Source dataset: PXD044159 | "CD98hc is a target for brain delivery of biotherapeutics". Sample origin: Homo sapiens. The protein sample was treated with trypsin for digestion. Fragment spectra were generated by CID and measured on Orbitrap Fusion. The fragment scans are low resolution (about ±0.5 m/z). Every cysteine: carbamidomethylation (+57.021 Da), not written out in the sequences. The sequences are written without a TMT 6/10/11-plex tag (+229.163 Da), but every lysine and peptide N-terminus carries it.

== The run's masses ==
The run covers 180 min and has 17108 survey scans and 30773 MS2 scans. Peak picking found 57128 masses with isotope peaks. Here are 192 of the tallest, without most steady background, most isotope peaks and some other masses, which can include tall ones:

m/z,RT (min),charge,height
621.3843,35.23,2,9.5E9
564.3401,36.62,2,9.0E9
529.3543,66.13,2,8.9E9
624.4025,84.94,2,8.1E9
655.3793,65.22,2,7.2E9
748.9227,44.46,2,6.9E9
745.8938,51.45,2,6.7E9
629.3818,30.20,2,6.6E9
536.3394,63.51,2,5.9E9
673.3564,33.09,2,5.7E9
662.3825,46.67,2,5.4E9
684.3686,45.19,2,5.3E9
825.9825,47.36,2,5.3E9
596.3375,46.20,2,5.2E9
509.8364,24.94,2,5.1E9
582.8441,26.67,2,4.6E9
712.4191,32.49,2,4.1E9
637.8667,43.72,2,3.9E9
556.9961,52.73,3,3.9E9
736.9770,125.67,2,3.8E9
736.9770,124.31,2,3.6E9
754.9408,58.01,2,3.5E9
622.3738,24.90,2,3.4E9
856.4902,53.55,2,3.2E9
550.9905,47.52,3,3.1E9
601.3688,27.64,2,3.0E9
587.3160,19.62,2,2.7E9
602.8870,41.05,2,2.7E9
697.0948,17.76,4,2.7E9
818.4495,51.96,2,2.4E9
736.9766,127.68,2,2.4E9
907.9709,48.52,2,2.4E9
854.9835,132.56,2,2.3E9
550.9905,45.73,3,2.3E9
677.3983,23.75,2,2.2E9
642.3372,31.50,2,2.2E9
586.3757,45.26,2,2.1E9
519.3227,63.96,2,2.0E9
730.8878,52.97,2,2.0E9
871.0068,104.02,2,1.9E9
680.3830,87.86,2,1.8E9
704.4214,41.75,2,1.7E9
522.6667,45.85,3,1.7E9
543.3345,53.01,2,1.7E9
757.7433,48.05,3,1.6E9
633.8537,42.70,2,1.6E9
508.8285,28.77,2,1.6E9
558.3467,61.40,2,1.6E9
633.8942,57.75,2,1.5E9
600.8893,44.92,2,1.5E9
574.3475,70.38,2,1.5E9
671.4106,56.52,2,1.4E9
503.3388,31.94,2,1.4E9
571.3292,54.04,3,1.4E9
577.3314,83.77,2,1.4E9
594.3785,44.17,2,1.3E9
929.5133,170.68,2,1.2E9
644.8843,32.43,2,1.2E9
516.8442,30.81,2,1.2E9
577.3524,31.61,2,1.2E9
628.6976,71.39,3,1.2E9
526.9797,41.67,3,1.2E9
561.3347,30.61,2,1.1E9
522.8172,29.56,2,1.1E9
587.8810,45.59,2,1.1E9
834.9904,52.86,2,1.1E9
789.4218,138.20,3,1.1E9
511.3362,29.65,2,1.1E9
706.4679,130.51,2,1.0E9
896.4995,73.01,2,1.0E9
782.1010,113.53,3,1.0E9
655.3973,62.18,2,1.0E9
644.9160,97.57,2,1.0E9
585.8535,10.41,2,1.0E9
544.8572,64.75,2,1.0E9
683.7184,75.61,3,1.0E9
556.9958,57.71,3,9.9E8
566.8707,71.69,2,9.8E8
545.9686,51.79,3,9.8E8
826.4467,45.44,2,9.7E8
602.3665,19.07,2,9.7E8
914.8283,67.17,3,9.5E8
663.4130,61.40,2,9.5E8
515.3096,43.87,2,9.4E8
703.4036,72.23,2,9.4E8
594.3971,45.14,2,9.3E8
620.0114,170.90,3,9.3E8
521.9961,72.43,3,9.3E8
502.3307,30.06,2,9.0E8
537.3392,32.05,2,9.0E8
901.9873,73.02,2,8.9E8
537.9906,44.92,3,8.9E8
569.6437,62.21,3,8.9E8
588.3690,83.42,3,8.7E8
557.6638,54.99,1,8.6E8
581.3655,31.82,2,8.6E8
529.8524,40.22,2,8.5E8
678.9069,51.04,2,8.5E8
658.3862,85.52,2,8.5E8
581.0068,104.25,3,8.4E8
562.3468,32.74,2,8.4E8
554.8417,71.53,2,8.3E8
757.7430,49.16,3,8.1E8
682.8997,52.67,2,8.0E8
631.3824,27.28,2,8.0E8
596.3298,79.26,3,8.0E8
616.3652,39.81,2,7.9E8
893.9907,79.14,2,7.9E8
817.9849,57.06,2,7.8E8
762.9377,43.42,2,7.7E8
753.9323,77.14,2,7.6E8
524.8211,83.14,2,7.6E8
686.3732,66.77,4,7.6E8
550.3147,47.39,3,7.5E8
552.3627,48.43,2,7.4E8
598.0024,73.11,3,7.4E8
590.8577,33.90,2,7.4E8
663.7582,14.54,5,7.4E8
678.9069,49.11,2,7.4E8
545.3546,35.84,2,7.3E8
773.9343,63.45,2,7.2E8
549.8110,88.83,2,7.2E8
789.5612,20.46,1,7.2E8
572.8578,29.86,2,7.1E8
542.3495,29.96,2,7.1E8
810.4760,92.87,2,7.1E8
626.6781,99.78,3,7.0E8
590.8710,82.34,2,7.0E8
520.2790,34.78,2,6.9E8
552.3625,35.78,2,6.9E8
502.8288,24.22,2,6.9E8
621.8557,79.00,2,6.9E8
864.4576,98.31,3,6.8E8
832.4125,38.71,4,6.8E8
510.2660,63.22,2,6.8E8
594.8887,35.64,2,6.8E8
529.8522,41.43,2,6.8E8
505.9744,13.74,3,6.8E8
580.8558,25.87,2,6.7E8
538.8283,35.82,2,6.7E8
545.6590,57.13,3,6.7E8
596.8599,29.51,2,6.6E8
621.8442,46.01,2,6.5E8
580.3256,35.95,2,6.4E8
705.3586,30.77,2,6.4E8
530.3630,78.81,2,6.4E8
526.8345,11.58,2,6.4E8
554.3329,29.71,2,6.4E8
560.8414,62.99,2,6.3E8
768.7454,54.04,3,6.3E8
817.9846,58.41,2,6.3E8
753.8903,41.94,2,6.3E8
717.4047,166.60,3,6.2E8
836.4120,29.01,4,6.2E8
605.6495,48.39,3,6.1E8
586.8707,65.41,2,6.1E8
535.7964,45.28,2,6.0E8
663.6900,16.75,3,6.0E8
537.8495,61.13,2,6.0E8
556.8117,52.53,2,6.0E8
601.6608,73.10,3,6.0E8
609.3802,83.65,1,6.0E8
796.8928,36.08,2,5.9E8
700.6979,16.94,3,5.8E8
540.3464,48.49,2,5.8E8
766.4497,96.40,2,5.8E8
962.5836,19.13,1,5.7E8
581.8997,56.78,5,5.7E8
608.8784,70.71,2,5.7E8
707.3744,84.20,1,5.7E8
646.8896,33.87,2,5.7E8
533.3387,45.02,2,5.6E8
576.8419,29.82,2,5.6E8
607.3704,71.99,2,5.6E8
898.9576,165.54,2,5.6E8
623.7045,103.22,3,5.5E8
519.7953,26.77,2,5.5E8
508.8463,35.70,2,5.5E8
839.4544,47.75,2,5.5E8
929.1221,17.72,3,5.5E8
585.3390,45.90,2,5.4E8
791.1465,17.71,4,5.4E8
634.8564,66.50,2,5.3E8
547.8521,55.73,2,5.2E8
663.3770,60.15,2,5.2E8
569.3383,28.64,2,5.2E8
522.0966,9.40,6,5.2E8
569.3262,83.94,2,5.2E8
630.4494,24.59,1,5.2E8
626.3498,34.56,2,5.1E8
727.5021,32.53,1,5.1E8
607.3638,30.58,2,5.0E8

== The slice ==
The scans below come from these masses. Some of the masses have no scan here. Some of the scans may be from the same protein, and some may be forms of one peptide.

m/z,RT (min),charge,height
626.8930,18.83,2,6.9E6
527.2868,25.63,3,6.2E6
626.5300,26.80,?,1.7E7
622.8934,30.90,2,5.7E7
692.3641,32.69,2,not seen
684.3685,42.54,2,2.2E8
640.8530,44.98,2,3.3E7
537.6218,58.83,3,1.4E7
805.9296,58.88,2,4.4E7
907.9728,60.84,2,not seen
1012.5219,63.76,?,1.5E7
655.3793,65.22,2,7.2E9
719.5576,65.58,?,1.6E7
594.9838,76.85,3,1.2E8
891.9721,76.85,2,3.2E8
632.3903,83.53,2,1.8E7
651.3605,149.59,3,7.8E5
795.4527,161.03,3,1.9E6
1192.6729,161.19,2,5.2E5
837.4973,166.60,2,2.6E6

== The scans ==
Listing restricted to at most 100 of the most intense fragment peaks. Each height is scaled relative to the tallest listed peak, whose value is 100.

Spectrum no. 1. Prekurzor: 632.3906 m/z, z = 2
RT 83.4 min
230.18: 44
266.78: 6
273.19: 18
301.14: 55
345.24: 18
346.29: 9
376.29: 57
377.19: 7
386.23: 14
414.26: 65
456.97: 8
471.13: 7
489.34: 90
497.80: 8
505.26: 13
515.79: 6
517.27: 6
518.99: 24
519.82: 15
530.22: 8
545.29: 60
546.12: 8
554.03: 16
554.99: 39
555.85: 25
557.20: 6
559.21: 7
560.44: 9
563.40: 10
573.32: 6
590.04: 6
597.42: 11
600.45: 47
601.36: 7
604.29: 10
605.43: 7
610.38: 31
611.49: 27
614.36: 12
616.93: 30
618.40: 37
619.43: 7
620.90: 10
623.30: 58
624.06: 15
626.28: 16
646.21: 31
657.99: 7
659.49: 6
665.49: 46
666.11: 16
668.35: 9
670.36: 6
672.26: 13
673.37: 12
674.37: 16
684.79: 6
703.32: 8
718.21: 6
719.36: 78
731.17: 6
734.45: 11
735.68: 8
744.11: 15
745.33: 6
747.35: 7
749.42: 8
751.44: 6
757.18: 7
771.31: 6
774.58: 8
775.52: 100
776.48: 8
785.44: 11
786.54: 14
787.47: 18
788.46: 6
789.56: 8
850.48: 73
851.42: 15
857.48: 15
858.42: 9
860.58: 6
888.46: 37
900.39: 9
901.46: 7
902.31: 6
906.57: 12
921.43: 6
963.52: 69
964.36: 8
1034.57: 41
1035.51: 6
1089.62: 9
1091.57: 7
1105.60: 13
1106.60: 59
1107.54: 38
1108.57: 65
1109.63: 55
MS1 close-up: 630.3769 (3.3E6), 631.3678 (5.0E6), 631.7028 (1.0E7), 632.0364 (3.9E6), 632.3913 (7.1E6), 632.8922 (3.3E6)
Fragment ions: 376.29 = y1; 489.34 = y2; 618.40 = y3; 719.36 = y4; 850.48 = y5; 963.52 = y6; 301.14 = b1; 414.26 = b2; 545.29 = b3; 646.21 = b4; 775.52 = b5; 888.46 = b6; 273.19 = a1; 386.23 = a2; 517.27 = a3; 747.35 = a5; 623.30 = parent-H2O^2+; 377.19 = y1 13C; 546.12 = b3 13C; 619.43 = y3 13C; 776.48 = b5 13C; 851.42 = y5 13C; 964.36 = y6 13C
Possible identities: {"ALMTELK": "99%"}

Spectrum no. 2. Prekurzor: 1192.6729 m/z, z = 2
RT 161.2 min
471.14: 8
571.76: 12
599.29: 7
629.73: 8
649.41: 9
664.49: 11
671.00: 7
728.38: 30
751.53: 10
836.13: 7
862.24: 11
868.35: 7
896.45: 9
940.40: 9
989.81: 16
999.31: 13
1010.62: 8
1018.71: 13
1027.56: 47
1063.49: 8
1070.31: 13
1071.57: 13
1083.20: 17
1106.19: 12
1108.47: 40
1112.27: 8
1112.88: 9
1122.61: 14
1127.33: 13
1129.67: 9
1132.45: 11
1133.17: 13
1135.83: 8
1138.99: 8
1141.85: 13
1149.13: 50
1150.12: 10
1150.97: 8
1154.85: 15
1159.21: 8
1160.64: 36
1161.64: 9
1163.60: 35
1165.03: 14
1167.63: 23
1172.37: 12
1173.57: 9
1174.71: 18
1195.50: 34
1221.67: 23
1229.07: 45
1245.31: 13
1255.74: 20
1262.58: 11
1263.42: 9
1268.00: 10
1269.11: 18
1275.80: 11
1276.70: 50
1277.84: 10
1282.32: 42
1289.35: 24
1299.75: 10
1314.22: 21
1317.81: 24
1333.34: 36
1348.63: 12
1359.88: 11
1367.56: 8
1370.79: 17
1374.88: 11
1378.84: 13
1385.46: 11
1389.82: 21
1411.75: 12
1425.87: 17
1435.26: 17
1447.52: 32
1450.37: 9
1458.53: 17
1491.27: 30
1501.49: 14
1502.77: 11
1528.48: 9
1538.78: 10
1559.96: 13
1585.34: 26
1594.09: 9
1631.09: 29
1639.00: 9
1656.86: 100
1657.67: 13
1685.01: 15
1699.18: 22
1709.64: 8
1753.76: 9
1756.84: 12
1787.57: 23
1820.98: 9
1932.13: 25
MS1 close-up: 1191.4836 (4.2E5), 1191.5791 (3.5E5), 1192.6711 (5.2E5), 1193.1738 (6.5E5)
Fragment ions: 1163.60 = y11; 1276.70 = y12; 1389.82 = y13; 1559.96 = y15; 1656.86 = y16; 471.14 = b2; 599.29 = b3; 728.38 = b4; 1108.47 = b8; 1221.67 = b9; 1820.98 = b16; 629.73 = y12-H2O^2+; 1502.77 = y14 or b13-NH3; 1277.84 = y12 13C; 1657.67 = y16 13C
Possible identities: {"IQQEPGIILGPGSSTLFIER": "99%"}

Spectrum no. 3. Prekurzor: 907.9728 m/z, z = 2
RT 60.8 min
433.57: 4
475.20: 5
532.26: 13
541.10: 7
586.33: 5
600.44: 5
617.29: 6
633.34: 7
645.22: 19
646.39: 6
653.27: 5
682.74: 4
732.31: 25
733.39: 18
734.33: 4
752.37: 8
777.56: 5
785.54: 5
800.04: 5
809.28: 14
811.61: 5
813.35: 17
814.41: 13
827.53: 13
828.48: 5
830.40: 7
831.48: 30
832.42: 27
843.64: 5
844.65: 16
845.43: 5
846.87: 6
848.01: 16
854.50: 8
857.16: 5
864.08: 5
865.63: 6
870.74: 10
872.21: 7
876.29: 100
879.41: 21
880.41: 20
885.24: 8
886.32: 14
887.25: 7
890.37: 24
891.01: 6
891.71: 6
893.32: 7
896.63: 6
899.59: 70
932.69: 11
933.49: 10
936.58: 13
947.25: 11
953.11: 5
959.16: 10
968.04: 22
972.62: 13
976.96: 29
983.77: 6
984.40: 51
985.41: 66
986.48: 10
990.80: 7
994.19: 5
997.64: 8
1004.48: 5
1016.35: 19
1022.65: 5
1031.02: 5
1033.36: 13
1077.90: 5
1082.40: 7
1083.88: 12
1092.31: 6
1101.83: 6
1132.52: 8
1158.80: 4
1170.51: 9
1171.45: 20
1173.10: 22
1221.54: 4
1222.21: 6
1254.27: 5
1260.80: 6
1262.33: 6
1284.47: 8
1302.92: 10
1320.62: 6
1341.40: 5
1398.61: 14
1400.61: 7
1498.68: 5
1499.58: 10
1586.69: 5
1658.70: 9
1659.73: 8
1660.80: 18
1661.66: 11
Fragment ions: 586.33 = y6; 830.40 = y8; 984.40 = y10; 1170.51 = y12; 1498.68 = y16; 475.20 = b3; 532.26 = b4; 645.22 = b5; 732.31 = b6; 831.48 = b7; 985.41 = b9; 1082.40 = b10; 813.35 = b7-H2O; 617.29 = a5; 646.39 = b5 13C; 986.48 = b9 13C
Possible identities: {"STGGISVPGPM[Oxidation]GP[Oxidation]SGPR": "15%", "STGGISVPGPM[Oxidation]GPSGP[Oxidation]R": "15%"}
The peaks do not settle the modification site.

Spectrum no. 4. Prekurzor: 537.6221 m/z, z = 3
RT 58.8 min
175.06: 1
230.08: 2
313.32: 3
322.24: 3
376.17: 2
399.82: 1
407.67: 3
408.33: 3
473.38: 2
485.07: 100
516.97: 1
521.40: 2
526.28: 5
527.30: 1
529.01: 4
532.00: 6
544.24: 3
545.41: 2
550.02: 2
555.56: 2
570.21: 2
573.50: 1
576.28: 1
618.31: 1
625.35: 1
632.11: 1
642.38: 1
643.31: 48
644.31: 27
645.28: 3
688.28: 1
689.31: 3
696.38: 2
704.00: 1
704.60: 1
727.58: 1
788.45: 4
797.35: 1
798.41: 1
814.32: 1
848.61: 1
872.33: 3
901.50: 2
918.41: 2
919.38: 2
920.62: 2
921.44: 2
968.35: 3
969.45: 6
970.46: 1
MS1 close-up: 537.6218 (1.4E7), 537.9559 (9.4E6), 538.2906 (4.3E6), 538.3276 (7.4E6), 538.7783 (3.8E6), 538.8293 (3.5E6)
Fragment ions: 570.21 = y6; 407.67 = y8^2+; 968.35 = y10; 485.07 = y10^2+; 544.24 = b4; 643.31 = b5; 526.28 = b4-H2O; 527.30 = b4-H2O 13C; 644.31 = b5 13C
Possible identities: {"GGISVPGPM[Oxidation]GPSGPR": "45%", "GGISVP[Oxidation]GPMGPSGPR": "30%", "GGISVPGP[Oxidation]MGPSGPR": "5%"}
The peaks do not settle the modification site.

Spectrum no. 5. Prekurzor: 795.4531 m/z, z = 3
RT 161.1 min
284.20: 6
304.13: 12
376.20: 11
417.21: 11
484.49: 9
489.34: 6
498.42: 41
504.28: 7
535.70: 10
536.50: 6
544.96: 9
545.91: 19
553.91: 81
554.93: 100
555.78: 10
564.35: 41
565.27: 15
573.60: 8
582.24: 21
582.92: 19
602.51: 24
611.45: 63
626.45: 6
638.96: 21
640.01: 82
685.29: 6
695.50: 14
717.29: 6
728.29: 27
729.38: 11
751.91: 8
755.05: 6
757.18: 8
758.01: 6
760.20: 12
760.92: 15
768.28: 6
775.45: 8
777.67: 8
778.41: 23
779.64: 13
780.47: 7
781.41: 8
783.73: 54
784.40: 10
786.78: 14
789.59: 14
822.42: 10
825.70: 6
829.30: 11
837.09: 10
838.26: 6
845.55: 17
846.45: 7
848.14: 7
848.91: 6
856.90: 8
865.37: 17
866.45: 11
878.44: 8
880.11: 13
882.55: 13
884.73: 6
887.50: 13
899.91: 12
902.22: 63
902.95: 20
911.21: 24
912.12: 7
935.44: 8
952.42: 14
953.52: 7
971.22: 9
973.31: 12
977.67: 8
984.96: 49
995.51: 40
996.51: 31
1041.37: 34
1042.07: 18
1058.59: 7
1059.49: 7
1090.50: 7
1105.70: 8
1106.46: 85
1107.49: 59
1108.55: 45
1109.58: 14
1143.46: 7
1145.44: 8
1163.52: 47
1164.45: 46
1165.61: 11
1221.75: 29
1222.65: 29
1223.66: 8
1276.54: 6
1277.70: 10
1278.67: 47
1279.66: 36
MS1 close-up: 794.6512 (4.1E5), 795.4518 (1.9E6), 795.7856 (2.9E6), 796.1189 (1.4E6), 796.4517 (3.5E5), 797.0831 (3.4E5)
Same neutral mass as scan 2, at another charge and at about the same time. Shared peaks include that scan's b4, b9, y11 and y12.
Fragment ions: 304.13 = y2; 417.21 = y3; 564.35 = y4; 778.41 = y6; 865.37 = y7; 952.42 = y8; 1106.46 = y10; 553.91 = y10^2+; 1163.52 = y11; 1276.54 = y12; 638.96 = y12^2+; 695.50 = y13^2+; 728.29 = b4; 882.55 = b6; 995.51 = b7; 554.93 = b8^2+; 1221.75 = b9; 611.45 = b9^2+; 1278.67 = b10; 640.01 = b10^2+; 911.21 = b16^2+; 984.96 = b17^2+; 1041.37 = b18^2+; 1105.70 = b19^2+; 935.44 = y8-NH3; 1090.50 = b8-H2O; 845.55 = b15-H2O^2+; 902.22 = b16-H2O^2+; 582.24 = y11^2+ or b3-NH3; 789.59 = parent-H2O^3+; 565.27 = y4 13C; 729.38 = b4 13C; 866.45 = y7 13C; 953.52 = y8 13C; 996.51 = b7 13C; 1107.49 = y10 13C; 1279.66 = b10 13C
Possible identities: {"IQQEPGIILGPGSSTLFIER": "99%"}

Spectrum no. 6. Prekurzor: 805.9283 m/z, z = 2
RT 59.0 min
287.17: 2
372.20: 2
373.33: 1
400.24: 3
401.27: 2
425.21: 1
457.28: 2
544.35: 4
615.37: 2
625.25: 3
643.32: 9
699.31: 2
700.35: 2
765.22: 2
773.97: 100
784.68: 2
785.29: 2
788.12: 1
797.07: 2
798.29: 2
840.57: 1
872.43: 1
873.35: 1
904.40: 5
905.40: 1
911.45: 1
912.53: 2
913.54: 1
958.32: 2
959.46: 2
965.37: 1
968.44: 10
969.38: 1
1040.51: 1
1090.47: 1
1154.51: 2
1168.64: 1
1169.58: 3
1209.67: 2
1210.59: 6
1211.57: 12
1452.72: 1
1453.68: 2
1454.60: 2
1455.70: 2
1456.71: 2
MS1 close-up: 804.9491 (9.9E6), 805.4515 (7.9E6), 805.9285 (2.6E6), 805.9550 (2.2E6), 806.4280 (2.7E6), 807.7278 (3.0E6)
Fragment ions: 798.29 = y8; 968.44 = y10; 287.17 = b1; 457.28 = b3; 544.35 = b4; 643.32 = b5; 797.07 = parent-H2O^2+; 969.38 = y10 13C
Possible identities: {"GGISVP[Oxidation]GPMGPSGPR": "40%", "GGISVPGPM[Oxidation]GPSGPR": "15%"}
The peaks do not settle the modification site.

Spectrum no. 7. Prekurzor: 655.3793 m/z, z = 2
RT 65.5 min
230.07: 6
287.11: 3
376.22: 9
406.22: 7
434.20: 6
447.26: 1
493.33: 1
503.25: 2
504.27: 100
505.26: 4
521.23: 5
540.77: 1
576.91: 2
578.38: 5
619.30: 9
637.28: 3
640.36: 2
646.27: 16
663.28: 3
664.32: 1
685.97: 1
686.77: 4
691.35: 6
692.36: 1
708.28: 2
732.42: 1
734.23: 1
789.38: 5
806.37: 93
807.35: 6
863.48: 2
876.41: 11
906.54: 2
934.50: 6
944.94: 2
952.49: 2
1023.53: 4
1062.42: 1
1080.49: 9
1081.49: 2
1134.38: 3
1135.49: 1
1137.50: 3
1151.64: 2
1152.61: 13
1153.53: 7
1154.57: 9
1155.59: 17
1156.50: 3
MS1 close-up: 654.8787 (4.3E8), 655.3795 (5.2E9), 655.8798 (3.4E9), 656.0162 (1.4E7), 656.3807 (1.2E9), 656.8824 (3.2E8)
Fragment ions: 376.22 = y1; 447.26 = y2; 504.27 = y3; 619.30 = y4; 789.38 = y6; 876.41 = y7; 1023.53 = y8; 287.11 = b1; 434.20 = b2; 521.23 = b3; 578.38 = b4; 691.35 = b5; 806.37 = b6; 863.48 = b7; 934.50 = b8; 503.25 = b3-H2O; 406.22 = a2; 663.28 = a5; 646.27 = parent-H2O^2+; 505.26 = y3 13C; 692.36 = b5 13C; 807.35 = b6 13C
Possible identities: {"GFSGLDGAK": "99%"}

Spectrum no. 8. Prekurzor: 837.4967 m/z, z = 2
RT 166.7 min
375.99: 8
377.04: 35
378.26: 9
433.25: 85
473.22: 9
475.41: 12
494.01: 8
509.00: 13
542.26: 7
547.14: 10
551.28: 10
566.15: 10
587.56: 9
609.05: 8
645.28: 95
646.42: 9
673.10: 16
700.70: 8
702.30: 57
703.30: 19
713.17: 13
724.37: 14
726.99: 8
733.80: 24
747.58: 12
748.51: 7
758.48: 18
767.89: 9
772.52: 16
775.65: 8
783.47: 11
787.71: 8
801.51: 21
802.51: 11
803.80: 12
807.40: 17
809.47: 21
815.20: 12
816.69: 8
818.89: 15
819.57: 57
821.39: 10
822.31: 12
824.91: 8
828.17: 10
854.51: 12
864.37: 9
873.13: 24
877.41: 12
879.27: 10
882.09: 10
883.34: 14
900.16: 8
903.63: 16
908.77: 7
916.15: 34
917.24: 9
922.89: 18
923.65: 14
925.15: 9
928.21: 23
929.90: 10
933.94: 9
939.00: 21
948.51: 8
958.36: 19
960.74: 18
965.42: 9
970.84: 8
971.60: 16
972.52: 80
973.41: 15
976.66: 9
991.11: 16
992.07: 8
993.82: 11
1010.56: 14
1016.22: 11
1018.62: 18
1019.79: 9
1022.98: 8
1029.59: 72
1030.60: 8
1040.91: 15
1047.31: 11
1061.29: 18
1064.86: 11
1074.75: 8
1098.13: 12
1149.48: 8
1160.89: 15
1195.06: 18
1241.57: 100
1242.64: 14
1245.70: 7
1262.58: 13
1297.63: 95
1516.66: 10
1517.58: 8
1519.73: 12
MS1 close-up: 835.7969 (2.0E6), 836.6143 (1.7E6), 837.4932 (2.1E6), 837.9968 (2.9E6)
Fragment ions: 433.25 = y2; 645.28 = y4; 758.48 = y5; 972.52 = y7; 1297.63 = y10; 377.04 = b1; 702.30 = b4; 1029.59 = b7; 1241.57 = b9; 646.42 = y4 13C; 703.30 = b4 13C; 973.41 = y7 13C; 1030.60 = b7 13C; 1242.64 = b9 13C
Possible identities: {"FPLDTLIPDGK": "99%"}

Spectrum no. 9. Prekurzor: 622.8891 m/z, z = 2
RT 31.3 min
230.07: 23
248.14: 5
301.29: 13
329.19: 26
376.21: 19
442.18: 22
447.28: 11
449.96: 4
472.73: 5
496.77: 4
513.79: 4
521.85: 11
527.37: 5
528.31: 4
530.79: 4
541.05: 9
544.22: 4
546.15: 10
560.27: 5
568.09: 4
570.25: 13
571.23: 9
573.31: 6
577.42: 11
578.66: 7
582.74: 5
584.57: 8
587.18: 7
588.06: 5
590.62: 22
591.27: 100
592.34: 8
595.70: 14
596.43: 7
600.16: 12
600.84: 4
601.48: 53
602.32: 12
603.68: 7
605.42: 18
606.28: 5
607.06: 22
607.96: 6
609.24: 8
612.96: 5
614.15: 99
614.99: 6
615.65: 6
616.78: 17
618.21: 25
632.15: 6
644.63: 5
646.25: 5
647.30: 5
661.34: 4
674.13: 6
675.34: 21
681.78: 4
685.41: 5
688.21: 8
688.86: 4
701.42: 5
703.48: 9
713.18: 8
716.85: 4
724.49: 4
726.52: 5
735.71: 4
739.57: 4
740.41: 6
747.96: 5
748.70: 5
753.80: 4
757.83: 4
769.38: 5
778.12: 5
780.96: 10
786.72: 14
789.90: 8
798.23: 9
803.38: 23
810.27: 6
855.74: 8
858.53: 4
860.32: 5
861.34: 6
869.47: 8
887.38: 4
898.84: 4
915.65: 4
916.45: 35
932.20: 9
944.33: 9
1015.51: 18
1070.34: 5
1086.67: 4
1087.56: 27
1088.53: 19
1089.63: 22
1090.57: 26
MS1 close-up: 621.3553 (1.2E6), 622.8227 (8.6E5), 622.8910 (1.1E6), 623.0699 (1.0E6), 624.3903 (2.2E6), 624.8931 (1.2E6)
Fragment ions: 376.21 = y1; 447.28 = y2; 675.34 = y4; 803.38 = y5; 916.45 = y6; 329.19 = b1; 442.18 = b2; 570.25 = b3; 869.47 = b6; 544.22 = y3-NH3; 301.29 = a1; 614.15 = parent-H2O^2+
Possible identities: {"VLQNNAK": "90%"}

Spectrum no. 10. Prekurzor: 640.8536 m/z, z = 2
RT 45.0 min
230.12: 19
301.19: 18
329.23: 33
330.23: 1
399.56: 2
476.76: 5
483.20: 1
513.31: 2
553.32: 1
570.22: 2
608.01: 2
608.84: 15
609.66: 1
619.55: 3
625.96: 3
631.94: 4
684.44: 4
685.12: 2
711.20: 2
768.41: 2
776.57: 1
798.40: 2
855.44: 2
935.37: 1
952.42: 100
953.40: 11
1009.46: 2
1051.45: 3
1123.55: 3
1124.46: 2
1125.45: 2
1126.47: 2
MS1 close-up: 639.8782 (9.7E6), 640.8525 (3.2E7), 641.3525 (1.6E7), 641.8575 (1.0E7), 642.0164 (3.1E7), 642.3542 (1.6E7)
Fragment ions: 570.22 = y6; 952.42 = y10; 476.76 = y10^2+; 768.41 = b6; 1009.46 = b9; 301.19 = a1; 329.23 = b1 or y3; 631.94 = parent-H2O^2+; 953.40 = y10 13C
Possible identities: {"VPGPMGPSGPR": "99%"}

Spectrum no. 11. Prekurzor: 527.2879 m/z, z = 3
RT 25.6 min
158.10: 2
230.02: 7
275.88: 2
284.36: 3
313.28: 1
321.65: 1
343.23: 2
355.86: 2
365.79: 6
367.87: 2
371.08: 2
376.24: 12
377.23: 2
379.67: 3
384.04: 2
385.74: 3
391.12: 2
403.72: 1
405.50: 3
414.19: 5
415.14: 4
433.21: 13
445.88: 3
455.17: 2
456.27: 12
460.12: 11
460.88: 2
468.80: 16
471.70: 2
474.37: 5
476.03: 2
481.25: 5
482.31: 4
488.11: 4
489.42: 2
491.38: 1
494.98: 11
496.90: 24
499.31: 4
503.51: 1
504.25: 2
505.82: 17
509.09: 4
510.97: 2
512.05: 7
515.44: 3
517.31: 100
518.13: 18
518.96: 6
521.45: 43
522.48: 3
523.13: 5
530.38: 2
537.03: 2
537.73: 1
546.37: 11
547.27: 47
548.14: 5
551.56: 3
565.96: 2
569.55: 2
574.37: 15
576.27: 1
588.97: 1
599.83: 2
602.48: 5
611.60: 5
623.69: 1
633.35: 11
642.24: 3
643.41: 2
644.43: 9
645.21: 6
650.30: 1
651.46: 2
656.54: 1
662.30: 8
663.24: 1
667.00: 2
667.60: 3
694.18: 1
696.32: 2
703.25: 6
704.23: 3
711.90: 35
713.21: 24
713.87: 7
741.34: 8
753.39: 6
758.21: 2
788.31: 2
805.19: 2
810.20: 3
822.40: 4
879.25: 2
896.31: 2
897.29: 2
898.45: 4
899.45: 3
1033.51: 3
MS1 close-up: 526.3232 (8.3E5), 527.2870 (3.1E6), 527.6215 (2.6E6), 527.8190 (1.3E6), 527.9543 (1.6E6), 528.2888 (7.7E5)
Fragment ions: 376.24 = y1; 433.21 = y2; 547.27 = y3; 662.30 = y4; 822.40 = y5; 499.31 = b2; 379.67 = b4^2+; 460.12 = b5^2+; 1033.51 = b6; 517.31 = b6^2+; 574.37 = b7^2+; 481.25 = b2-H2O; 741.34 = b4-NH3; 521.45 = parent-H2O^3+; 377.23 = y1 13C; 548.14 = y3 13C; 663.24 = y4 13C
Possible identities: {"RICVCDNGK": "99%"}

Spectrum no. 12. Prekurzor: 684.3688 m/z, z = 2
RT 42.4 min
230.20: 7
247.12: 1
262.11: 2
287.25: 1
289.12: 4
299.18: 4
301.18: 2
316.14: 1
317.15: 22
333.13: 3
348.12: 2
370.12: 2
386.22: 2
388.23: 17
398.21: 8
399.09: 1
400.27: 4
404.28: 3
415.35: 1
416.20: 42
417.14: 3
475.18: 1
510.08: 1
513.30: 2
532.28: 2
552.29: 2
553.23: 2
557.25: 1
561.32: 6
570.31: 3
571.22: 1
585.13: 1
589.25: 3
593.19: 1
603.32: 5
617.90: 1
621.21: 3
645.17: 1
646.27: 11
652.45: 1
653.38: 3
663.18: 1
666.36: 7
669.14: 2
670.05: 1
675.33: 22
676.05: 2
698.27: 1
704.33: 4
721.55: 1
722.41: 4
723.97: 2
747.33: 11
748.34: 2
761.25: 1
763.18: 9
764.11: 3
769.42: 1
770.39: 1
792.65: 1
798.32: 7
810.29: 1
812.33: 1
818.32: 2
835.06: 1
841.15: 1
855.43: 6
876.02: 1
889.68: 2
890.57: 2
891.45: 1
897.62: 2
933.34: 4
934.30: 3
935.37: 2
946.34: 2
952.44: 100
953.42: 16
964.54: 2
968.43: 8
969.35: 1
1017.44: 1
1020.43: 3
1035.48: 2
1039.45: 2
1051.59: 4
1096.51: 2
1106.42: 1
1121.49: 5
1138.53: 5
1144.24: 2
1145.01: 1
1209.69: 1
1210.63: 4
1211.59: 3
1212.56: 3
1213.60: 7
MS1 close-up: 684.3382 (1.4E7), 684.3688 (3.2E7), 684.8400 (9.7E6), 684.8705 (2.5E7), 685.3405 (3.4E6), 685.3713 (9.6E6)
Fragment ions: 952.44 = y10; 1051.59 = y11; 317.15 = b1; 1039.45 = b9; 553.23 = y6-NH3; 289.12 = a1; 388.23 = a2; 416.20 = y4 or b2; 675.33 = parent-H2O^2+; 953.42 = y10 13C
Possible identities: {"SVPGPMGPSGPR": "99%"}

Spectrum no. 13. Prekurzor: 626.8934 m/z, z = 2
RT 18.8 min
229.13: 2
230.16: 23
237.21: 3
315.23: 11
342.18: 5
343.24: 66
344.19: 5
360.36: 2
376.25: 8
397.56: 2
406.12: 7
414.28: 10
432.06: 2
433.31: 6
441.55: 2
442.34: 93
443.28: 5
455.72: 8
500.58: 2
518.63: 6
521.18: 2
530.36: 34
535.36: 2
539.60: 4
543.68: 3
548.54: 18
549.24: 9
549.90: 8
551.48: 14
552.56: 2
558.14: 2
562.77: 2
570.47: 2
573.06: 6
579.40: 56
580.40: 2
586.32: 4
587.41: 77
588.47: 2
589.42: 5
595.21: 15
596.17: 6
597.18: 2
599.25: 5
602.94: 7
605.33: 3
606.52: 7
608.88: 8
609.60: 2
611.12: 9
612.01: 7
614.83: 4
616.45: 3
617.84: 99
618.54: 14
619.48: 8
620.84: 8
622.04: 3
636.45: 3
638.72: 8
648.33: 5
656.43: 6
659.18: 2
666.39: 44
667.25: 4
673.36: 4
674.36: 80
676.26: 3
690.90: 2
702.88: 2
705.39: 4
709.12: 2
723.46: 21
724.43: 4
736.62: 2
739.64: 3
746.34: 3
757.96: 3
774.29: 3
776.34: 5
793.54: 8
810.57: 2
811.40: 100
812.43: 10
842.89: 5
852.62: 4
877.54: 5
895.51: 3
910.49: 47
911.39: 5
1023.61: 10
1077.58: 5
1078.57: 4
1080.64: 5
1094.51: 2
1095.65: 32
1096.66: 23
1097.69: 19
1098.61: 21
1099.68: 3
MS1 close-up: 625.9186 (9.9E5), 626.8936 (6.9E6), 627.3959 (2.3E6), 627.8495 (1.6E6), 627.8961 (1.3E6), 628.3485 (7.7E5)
Fragment ions: 376.25 = y1; 433.31 = y2; 530.36 = y3; 587.41 = y4; 674.36 = y5; 811.40 = y6; 910.49 = y7; 455.72 = y7^2+; 343.24 = b1; 442.34 = b2; 579.40 = b3; 666.39 = b4; 723.46 = b5; 877.54 = b7; 656.43 = y5-H2O; 793.54 = y6-H2O; 648.33 = b4-H2O; 705.39 = b5-H2O; 315.23 = a1; 414.28 = a2; 551.48 = a3; 617.84 = parent-H2O^2+; 443.28 = b2 13C; 580.40 = b3 13C; 588.47 = y4 13C; 667.25 = b4 13C; 724.43 = b5 13C; 812.43 = y6 13C; 911.39 = y7 13C
Possible identities: {"LVHSGPGK": "99%"}

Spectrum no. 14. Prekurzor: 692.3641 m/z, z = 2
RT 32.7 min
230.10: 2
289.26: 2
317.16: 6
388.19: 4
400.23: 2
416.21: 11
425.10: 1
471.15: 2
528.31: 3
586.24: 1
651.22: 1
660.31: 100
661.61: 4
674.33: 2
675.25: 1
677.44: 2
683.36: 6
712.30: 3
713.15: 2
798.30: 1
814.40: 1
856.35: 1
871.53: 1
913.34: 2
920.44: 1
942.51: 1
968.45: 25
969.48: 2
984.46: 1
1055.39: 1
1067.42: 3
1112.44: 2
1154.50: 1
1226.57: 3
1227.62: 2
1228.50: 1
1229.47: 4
Fragment ions: 1067.42 = y11; 317.16 = b1; 814.40 = b6; 388.19 = a2; 416.21 = y4 or b2; 968.45 = y10 or b8
Possible identities: {"SVP[Oxidation]GPMGPSGPR": "98%"}

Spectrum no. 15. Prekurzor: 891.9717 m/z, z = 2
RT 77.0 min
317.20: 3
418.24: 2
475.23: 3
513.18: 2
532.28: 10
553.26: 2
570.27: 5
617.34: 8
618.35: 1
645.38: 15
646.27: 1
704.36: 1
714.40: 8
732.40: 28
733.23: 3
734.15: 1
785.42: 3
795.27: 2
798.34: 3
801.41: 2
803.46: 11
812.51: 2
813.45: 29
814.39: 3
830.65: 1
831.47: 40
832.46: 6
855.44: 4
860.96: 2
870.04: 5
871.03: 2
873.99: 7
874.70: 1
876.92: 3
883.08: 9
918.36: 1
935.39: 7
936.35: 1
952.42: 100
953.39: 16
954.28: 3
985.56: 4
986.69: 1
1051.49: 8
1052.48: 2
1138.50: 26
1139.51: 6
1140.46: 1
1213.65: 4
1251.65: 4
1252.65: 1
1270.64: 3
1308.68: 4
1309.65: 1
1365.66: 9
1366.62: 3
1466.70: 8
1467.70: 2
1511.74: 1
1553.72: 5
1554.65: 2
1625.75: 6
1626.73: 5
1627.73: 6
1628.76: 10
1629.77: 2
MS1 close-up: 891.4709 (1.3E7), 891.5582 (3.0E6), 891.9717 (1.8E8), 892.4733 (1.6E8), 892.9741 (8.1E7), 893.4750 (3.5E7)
Against scan 12, this peptide measures about 415.21 Da heavier. Shared peaks include that scan's b1, y10 and y11.
Fragment ions: 513.18 = y5; 570.27 = y6; 798.34 = y8; 855.44 = y9; 952.42 = y10; 1051.49 = y11; 1138.50 = y12; 1251.65 = y13; 1308.68 = y14; 1365.66 = y15; 1466.70 = y16; 317.20 = b1; 418.24 = b2; 475.23 = b3; 532.28 = b4; 645.38 = b5; 732.40 = b6; 831.47 = b7; 985.56 = b9; 1213.65 = b11; 1270.64 = b12; 1511.74 = b15; 935.39 = y10-NH3; 714.40 = b6-H2O; 813.45 = b7-H2O; 617.34 = a5; 803.46 = a7; 883.08 = parent-H2O^2+; 646.27 = b5 13C; 733.23 = b6 13C; 832.46 = b7 13C; 936.35 = y10-NH3 13C; 953.39 = y10 13C; 986.69 = b9 13C; 1052.48 = y11 13C; 1139.51 = y12 13C; 1309.65 = y14 13C; 1366.62 = y15 13C; 1467.70 = y16 13C
Possible identities: {"STGGISVPGPMGPSGPR": "99%"}

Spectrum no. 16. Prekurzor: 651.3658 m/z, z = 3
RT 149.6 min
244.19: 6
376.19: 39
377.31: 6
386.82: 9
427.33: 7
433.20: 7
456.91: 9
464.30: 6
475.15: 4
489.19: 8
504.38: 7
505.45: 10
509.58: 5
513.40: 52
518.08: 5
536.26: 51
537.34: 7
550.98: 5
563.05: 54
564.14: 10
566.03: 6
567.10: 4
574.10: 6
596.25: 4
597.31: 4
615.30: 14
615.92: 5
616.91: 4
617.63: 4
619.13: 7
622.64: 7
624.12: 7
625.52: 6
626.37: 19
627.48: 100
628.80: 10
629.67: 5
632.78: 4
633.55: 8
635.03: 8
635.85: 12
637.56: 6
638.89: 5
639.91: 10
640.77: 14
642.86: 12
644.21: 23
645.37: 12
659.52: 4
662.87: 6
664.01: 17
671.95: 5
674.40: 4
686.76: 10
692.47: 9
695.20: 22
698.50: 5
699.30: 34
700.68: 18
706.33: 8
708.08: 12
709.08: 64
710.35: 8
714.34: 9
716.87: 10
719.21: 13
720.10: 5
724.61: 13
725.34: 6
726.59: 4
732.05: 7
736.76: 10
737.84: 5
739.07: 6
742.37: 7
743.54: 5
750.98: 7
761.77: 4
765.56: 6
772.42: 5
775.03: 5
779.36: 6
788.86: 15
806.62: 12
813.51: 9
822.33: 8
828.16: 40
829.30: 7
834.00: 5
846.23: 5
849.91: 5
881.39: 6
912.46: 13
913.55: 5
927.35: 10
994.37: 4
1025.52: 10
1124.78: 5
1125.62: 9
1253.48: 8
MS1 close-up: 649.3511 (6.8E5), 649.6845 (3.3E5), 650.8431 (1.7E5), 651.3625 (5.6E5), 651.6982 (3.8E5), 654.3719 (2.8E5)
Fragment ions: 376.19 = y1; 536.26 = y2; 699.30 = y3; 828.16 = y4; 927.35 = y5; 635.85 = y8^2+; 692.47 = y9^2+; 813.51 = b6; 912.46 = b7; 456.91 = b7^2+; 1025.52 = b8; 513.40 = b8^2+; 563.05 = b9^2+; 627.48 = b10^2+; 709.08 = b11^2+; 788.86 = b12^2+ or y12-H2O^2+; 377.31 = y1 13C; 537.34 = y2 13C; 829.30 = y4 13C; 913.55 = b7 13C
Possible identities: {"QGGPLMVIVEYCK": "99%"}

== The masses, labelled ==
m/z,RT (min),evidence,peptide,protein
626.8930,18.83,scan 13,LVHSGPGK,SNTB1
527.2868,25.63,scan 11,RICVCDNGK,COL1A1
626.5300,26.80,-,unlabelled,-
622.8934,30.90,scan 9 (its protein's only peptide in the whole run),VLQNNAK,DOP1A (rests on one peptide)
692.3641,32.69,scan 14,SVP[Oxidation]GPMGPSGPR,COL1A1
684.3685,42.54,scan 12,SVPGPMGPSGPR,COL1A1
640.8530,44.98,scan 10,VPGPMGPSGPR,COL1A1
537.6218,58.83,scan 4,GGISVPGPM[Oxidation]GPSGPR (only a guess),"COL1A1, if the peptide is right"
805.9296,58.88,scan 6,GGISVP[Oxidation]GPMGPSGPR (only a guess),"COL1A1, if the peptide is right"
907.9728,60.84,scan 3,STGGISVPGPM[Oxidation]GP[Oxidation]SGPR (only a guess),"COL1A1, if the peptide is right"
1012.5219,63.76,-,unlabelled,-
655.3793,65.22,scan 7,GFSGLDGAK,COL1A1
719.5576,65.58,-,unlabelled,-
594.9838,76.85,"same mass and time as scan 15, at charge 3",STGGISVPGPMGPSGPR,COL1A1
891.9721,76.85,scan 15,STGGISVPGPMGPSGPR,COL1A1
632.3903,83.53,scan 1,ALMTELK,FLT1
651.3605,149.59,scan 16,QGGPLMVIVEYCK,FLT1
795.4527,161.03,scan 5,IQQEPGIILGPGSSTLFIER,FLT1
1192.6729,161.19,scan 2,IQQEPGIILGPGSSTLFIER,FLT1
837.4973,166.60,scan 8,FPLDTLIPDGK,FLT1

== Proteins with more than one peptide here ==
- Scans 1, 2, 5, 8 and 16: 4 peptides of Vascular endothelial growth factor receptor 1 (FLT1, P17948). These scans cover residues 172-182, 701-720, 874-880 and 901-913 of its 1338 residues.
- Scans 7, 10, 11, 12, 14 and 15: 5 peptides of Collagen alpha-1(I) chain (COL1A1, P02452). These scans cover residues 59-67, 171-187 and 269-277 of its 1464 residues. Scans 3, 4 and 6 may belong here too.